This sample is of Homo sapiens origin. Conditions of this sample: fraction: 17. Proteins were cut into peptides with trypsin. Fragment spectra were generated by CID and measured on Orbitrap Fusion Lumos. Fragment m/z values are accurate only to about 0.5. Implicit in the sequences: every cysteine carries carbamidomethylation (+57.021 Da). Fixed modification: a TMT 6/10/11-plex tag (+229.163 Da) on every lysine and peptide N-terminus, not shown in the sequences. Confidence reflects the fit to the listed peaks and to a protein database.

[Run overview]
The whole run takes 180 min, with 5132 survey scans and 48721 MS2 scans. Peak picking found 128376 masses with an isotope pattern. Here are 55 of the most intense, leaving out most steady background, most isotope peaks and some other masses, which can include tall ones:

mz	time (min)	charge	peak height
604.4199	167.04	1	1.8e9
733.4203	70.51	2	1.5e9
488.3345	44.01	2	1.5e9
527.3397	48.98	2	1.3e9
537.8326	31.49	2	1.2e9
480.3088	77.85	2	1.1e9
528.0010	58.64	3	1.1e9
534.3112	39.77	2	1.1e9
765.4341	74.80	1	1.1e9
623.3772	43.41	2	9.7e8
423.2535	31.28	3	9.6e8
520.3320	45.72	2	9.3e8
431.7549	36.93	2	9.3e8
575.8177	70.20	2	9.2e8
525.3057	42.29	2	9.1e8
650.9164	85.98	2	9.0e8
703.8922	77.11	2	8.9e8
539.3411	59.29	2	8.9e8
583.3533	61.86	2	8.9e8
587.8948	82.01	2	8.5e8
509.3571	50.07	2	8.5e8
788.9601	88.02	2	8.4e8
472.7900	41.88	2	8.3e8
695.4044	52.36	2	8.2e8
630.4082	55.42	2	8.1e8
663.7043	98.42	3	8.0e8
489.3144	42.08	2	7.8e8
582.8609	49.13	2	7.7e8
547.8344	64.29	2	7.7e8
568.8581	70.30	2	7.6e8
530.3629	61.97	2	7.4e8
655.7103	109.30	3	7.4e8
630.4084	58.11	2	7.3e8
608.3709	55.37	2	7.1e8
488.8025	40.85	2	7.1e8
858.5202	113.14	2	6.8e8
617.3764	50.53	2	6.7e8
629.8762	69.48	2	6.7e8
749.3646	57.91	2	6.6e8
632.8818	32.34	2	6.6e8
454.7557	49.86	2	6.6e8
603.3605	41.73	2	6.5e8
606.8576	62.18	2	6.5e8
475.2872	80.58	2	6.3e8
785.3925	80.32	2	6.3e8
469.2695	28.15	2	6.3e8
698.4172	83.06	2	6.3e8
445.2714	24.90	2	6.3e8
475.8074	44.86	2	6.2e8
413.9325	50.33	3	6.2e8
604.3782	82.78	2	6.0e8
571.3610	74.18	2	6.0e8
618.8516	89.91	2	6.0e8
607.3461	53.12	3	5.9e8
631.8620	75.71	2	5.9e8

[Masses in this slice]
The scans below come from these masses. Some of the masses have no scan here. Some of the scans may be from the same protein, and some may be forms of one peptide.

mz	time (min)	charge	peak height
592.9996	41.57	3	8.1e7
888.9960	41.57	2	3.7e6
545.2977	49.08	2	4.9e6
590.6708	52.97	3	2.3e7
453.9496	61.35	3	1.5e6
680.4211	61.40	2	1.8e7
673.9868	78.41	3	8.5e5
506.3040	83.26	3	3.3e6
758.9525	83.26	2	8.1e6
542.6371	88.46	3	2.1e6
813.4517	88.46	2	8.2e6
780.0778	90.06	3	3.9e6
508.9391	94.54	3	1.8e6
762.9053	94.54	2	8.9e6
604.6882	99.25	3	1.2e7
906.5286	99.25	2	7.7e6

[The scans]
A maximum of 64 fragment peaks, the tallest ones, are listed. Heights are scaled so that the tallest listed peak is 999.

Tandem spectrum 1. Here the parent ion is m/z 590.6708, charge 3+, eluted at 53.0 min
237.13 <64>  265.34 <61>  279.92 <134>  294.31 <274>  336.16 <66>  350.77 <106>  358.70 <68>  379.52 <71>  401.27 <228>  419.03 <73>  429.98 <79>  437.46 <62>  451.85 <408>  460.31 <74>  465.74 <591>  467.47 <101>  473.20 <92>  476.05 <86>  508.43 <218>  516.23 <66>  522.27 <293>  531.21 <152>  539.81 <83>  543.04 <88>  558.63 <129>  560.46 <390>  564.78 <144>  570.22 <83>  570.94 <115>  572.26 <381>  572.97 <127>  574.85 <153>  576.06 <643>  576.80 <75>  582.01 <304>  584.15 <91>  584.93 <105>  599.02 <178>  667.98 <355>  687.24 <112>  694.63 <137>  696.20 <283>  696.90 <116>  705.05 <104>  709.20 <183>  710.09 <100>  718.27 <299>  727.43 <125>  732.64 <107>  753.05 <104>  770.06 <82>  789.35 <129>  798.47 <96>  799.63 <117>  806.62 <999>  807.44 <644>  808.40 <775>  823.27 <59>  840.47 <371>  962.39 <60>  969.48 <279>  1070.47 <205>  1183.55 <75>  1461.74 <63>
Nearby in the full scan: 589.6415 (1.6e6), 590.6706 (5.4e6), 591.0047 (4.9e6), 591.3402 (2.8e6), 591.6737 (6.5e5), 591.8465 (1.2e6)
Interpretation: KITEIQYTCR (confident, 99%)
Fragment matches: b1(2+) 294.31, b2(2+) 350.77, b3(2+) 401.27, b4(2+) 465.74, b5(2+) 522.27, precursor-18(3+) 584.93, y4 599.02, b7(2+) 667.98, b8(2+) 718.27, y5 727.43, b9-18(2+) 789.35, b9(2+) 798.47, y6-17 823.27, y6 840.47, y7 969.48, y8 1070.47, y9 1183.55

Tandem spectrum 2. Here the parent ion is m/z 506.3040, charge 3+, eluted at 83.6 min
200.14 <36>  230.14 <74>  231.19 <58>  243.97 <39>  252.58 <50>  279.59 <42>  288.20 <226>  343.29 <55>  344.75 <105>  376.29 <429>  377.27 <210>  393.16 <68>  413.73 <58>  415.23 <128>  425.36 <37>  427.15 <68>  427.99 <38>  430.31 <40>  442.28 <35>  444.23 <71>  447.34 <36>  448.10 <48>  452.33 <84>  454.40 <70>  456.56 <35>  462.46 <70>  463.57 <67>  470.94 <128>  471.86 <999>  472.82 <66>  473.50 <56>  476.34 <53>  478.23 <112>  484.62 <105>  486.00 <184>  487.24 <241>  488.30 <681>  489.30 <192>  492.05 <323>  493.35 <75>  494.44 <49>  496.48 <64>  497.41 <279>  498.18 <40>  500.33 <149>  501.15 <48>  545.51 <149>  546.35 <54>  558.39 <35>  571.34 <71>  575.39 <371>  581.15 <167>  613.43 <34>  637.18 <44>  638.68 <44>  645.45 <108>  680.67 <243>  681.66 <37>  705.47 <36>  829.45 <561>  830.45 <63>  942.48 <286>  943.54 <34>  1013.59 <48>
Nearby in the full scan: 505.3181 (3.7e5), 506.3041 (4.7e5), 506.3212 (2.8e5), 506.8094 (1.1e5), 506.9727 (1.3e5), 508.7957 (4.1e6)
Interpretation: LEDELIAQK (confident, 99%)
Fragment matches: y3(2+) 288.20, b1 343.29, y4(2+) 344.75, y1 376.29, b5(2+) 415.23, a2 444.23, b6(2+) 471.86, y2-17 487.24, precursor-18(3+) 500.33, y3-17 558.39, b8(2+) 571.34, y3 575.39, b5 829.45, b5+i 830.45, b6 942.48, b6+i 943.54, b7 1013.59

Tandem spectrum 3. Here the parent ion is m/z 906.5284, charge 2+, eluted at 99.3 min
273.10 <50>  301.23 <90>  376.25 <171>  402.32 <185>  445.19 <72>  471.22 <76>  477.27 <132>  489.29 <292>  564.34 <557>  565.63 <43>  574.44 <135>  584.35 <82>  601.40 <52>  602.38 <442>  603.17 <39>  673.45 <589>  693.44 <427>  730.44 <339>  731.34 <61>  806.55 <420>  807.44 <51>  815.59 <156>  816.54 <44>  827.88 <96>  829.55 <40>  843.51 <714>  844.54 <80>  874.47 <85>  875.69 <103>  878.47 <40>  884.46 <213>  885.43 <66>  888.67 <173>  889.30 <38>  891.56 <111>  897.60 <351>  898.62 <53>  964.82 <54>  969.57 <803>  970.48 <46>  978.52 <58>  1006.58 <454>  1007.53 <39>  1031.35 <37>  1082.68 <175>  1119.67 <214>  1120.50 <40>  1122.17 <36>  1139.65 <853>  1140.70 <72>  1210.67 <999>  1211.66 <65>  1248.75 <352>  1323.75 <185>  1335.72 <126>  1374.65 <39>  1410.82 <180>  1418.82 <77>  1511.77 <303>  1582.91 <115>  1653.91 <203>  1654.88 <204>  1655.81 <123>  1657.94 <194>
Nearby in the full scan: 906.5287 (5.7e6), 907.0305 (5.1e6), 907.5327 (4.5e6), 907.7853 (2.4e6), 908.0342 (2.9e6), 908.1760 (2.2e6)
Interpretation: ATSIAGLYLESTK (confident, 99%)
Fragment matches: a1 273.10, b1 301.23, y1 376.25, b2 402.32, b3-18 471.22, y2 477.27, b3 489.29, y3 564.34, a4 574.44, b4-18 584.35, b4 602.38, b5 673.45, y4 693.44, b6 730.44, b6+i 731.34, y5 806.55, y5+i 807.44, a7 815.59, b7 843.51, b7+i 844.54, precursor-18(2+) 897.60, y6 969.57, y6+i 970.48, a8 978.52, b8 1006.58, b8+i 1007.53, y7 1082.68, b9 1119.67, b9+i 1120.50, y8 1139.65, y8+i 1140.70, y9 1210.67, y9+i 1211.66, b10 1248.75, y10 1323.75, b11 1335.72, y11 1410.82, b12-18 1418.82, y12 1511.77

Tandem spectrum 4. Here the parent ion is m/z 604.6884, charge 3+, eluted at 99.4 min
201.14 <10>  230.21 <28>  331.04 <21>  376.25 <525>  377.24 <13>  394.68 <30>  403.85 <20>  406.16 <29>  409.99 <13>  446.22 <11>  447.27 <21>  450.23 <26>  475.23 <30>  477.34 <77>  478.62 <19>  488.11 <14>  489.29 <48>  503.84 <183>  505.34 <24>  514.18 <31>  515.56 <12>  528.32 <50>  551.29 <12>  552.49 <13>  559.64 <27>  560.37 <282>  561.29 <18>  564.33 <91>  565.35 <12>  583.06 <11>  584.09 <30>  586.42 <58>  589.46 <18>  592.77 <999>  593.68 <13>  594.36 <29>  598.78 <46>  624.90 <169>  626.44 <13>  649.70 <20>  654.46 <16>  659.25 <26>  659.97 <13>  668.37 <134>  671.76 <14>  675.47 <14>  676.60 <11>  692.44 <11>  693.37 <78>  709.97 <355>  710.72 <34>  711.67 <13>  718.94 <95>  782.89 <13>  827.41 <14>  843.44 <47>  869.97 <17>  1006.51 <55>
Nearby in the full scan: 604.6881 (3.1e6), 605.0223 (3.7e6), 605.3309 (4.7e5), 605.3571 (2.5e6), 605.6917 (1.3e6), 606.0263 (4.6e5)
The same neutral mass as scan 3, at another charge and at about the same time. Shared peaks include that scan's b3, b7, b8, y1, y2, y3 and y4.
Interpretation: ATSIAGLYLESTK (confident, 99%)
Fragment matches: y1 376.25, y1+i 377.24, y5(2+) 403.85, y2 477.34, b3 489.29, b8(2+) 503.84, b9(2+) 560.37, y3 564.33, y3+i 565.35, b10(2+) 624.90, b11(2+) 668.37, y4 693.37, b12-18(2+) 709.97, b12(2+) 718.94, b7 843.44, b8 1006.51

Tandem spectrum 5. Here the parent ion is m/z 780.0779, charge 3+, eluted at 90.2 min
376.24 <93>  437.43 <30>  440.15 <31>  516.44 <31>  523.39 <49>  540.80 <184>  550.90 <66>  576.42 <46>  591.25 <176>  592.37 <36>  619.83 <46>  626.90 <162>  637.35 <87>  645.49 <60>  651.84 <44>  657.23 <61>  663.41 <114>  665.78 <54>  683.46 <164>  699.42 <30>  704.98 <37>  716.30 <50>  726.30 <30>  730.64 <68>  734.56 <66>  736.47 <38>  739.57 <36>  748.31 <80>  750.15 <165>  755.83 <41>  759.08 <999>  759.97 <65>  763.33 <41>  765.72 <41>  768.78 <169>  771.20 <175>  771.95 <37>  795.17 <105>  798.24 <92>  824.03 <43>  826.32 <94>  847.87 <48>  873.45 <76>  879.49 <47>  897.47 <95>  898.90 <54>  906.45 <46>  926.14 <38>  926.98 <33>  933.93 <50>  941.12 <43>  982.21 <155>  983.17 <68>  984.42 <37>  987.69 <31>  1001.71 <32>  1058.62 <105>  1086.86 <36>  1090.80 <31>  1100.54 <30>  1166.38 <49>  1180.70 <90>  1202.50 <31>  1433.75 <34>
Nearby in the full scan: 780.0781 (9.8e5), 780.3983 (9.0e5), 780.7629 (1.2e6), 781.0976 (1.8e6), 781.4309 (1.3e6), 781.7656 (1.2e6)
Interpretation: SSLLDQNLTEEEINM[+15.9949]K (fairly confident, 90%)
Fragment matches: y1 or a2 376.24, y2 523.39, b8(2+) 550.90, y8(2+) 619.83, y3 637.35, b10(2+) 665.78, y4 750.15, b12(2+) 795.17, b6 873.45, y5 879.49, b15(2+) 982.21, b7 987.69, b8 1100.54

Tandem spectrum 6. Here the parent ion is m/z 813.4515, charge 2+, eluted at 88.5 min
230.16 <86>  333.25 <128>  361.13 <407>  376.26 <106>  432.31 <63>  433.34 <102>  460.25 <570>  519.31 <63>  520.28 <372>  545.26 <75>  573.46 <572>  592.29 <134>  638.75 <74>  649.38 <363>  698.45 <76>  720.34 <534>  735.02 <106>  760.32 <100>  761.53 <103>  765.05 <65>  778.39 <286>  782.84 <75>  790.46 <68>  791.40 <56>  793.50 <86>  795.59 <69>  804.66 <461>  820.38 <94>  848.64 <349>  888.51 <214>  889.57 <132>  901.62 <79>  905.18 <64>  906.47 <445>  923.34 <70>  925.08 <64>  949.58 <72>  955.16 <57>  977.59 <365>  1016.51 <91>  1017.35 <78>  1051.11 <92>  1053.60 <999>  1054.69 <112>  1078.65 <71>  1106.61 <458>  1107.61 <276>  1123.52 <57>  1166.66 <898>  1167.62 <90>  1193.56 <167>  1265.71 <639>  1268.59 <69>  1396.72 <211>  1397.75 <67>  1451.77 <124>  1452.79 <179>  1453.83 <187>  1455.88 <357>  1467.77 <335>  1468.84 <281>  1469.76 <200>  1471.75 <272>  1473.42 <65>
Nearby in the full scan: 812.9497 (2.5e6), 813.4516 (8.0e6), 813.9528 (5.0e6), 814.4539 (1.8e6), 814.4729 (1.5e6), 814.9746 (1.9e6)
Interpretation: MVLFQEESGK (confident, 99%)
Fragment matches: a1 333.25, b1 361.13, y1 376.26, a2 432.31, y2 433.34, b2 460.25, y3 520.28, a3 545.26, b3 573.46, y4 649.38, b4 720.34, y5-18 760.32, y5 778.39, precursor-18(2+) 804.66, b5 848.64, y6-18 888.51, y6-18+i 889.57, y6 906.47, a6 949.58, b6 977.59, y7 1053.60, y7+i 1054.69, a7 1078.65, b7 1106.61, b7+i 1107.61, y8 1166.66, y8+i 1167.62, b8 1193.56, y9 1265.71

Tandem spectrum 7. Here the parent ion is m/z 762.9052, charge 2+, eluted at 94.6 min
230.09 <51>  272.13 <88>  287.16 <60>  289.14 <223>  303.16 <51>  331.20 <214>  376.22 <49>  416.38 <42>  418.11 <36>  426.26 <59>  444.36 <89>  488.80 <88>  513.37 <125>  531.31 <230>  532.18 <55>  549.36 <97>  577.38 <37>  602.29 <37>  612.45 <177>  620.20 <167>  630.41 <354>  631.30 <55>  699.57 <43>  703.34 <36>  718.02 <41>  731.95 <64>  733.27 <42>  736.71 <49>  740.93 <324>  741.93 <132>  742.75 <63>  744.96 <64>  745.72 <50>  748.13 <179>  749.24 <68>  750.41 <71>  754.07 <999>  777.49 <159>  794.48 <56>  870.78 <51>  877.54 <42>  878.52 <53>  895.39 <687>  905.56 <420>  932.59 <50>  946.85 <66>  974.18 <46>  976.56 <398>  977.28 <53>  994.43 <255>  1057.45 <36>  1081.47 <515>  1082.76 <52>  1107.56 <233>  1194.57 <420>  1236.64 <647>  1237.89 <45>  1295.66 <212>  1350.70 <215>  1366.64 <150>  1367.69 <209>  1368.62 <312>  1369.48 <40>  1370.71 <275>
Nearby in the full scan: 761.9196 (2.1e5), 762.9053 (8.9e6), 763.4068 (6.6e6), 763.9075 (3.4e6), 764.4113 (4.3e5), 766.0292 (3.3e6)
Interpretation: TLSVFQAMENR (confident, 99%)
Fragment matches: y2-17 272.13, y2 289.14, a1 303.16, b1 331.20, a2 416.38, y3 418.11, b2-18 426.26, b2 444.36, y8-18(2+) 488.80, b3-18 513.37, b3 531.31, y4 549.36, b4-18 612.45, y5 620.20, b4 630.41, b4+i 631.30, y6 748.13, y6+i 749.24, precursor-18(2+) 754.07, b5 777.49, a6 877.54, y7 895.39, b6 905.56, b7 976.56, y8 994.43, y9 1081.47, b8 1107.56, y10 1194.57, b9 1236.64, b10 1350.70

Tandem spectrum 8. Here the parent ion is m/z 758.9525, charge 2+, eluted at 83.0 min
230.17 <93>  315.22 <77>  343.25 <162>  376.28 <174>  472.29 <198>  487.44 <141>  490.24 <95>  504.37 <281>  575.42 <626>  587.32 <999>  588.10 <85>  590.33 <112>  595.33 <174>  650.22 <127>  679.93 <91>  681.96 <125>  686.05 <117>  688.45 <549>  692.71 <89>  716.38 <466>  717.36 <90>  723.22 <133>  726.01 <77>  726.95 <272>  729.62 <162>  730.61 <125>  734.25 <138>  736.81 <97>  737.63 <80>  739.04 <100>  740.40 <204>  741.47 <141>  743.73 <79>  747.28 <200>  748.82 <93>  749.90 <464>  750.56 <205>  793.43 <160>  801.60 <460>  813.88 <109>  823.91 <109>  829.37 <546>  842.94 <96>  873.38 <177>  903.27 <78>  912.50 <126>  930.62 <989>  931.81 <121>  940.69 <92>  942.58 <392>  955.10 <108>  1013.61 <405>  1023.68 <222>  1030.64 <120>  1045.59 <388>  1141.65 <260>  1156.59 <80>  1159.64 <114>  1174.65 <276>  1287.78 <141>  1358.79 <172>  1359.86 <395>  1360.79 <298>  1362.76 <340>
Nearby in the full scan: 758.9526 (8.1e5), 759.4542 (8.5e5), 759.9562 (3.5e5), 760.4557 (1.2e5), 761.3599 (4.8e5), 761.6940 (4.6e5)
Same neutral mass as scan 2, at another charge. The peaks in common include scan 2's b1, b5, b6, b7, y1 and y3.
Interpretation: LEDELIAQK (confident, 99%)
Fragment matches: a1 315.22, b1 343.25, y1 376.28, b2 472.29, y2 504.37, y3 575.42, b3 587.32, y4 688.45, b4 716.38, b4+i 717.36, precursor-18(2+) 749.90, y5 801.60, b5 829.37, y6 930.62, y6+i 931.81, b6 942.58, b7 1013.61, y7 1045.59, b8 1141.65, y8-18 1156.59, y8 1174.65

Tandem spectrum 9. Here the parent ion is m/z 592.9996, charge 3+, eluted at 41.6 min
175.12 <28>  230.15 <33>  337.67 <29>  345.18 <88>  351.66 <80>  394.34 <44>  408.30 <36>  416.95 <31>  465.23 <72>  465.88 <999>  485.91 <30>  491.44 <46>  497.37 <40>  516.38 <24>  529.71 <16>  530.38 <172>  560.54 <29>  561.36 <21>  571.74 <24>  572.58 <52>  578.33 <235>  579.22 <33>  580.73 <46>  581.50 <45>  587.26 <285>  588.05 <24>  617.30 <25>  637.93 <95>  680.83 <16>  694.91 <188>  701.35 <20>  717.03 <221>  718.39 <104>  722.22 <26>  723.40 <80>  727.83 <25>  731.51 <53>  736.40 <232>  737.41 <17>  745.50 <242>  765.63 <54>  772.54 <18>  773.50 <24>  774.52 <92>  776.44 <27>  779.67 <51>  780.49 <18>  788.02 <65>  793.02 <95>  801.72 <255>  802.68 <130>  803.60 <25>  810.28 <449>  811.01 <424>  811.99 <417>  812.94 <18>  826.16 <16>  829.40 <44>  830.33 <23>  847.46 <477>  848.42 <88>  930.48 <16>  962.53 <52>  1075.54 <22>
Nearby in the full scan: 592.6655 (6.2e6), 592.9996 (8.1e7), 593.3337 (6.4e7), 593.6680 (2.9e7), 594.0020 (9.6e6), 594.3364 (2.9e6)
Interpretation: DKLDETNNTLR (confident, 99%)
Fragment matches: y1 175.12, b1 345.18, b3(2+) 408.30, b4(2+) 465.88, b5(2+) 530.38, precursor-18(3+) 587.26, y5 617.30, b7(2+) 637.93, b8(2+) 694.91, y10(2+) 717.03, y6 718.39, b9-18(2+) 736.40, b9(2+) 745.50, b10-18(2+) 793.02, b10(2+) 801.72, y7 847.46, y7+i 848.42, b4 930.48, y8 962.53, y9 1075.54

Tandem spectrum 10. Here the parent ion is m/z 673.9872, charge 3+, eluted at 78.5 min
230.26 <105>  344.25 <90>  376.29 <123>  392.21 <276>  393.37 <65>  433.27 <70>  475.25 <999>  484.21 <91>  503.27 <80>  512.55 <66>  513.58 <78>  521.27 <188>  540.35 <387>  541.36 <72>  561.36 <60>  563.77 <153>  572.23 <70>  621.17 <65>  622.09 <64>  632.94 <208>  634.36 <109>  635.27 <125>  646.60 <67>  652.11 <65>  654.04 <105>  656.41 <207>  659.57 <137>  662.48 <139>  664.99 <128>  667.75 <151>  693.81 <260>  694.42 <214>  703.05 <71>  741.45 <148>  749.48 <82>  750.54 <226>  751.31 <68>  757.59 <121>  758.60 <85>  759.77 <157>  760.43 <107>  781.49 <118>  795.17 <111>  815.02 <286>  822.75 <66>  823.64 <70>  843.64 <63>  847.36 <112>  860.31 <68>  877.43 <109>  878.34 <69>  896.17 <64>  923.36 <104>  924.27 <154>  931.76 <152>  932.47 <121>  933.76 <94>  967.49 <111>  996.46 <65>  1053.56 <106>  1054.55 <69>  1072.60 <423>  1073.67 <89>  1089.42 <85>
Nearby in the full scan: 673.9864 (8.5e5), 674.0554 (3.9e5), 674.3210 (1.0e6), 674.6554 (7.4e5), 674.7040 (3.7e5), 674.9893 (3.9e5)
Interpretation: NPVPSAEEWM[+15.9949]LEGCR (confident, 99%)
Fragment matches: b1 344.25, y3 392.21, y3+i 393.37, y7-18(2+) 475.25, y7(2+) 484.21, y4-18 503.27, y4 521.27, b3 540.35, b3+i 541.36, y5 634.36, b10(2+) 693.81, b11(2+) 750.54, y6 or y13-18(2+) 781.49, b12(2+) 815.02, b13(2+) 843.64, b14(2+) 923.36, y7 967.49, b8 1053.56, b8+i 1054.55

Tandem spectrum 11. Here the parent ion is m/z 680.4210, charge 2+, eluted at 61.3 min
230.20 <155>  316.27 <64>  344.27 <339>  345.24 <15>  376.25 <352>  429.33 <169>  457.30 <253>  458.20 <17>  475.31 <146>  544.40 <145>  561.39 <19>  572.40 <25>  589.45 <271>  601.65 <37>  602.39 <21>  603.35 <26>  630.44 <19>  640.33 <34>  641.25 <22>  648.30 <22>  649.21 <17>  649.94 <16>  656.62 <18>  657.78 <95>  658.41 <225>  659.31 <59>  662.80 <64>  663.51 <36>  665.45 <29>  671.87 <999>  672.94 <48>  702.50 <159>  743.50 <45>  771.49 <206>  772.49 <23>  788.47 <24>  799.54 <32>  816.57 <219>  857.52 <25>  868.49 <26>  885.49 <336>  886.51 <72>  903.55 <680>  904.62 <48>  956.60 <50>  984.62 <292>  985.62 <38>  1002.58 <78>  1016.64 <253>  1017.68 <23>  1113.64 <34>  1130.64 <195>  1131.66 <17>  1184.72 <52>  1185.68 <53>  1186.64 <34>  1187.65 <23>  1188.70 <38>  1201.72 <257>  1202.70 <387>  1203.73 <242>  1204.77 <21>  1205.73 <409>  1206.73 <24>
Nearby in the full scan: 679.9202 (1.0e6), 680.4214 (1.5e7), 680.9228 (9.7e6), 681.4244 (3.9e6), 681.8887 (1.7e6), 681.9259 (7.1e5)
Interpretation: NISNLNVK (confident, 99%)
Fragment matches: a1 316.27, b1 344.27, y1 376.25, a2 429.33, b2 457.30, b2+i 458.20, y2 475.31, b3 544.40, y3-17 572.40, y3 589.45, b4-18 640.33, b4 658.41, b4+i 659.31, precursor-18(2+) 671.87, y4 702.50, a5 743.50, b5 771.49, b5+i 772.49, y5-17 799.54, y5 816.57, a6 857.52, b6-17 868.49, b6 885.49, y6 903.55, y6+i 904.62, a7 956.60, b7 984.62, b7+i 985.62, y7 1016.64, y7+i 1017.68

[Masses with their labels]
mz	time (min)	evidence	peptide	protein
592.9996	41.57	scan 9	DKLDETNNTLR	DST
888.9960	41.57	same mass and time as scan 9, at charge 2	DKLDETNNTLR	DST
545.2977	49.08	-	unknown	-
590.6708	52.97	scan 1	KITEIQYTCR	DST
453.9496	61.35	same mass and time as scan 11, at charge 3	NISNLNVK	DST
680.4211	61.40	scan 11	NISNLNVK	DST
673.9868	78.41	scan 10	NPVPSAEEWM[+15.9949]LEGCR	DST
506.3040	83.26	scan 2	LEDELIAQK	DST
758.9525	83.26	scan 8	LEDELIAQK	DST
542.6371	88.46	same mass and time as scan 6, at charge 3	MVLFQEESGK	DST
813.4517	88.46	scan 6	MVLFQEESGK	DST
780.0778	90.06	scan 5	SSLLDQNLTEEEINM[+15.9949]K	DST (or a close relative)
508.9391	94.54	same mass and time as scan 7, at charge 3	TLSVFQAMENR	DST
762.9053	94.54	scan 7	TLSVFQAMENR	DST
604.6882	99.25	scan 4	ATSIAGLYLESTK	DST
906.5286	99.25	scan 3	ATSIAGLYLESTK	DST

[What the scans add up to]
- Scans 1, 2, 3, 4, 5, 6, 7, 8, 9, 10 and 11: 9 peptides of Isoform 3 of Dystonin (DST, Q03001-3). These scans cover residues 265-280, 1322-1331, 1408-1418, 1737-1746, 1831-1839, 2037-2051, 2136-2148, 2224-2234 and 2327-2334 of its 2649 residues. 1 of the peptides could also come from a close relative.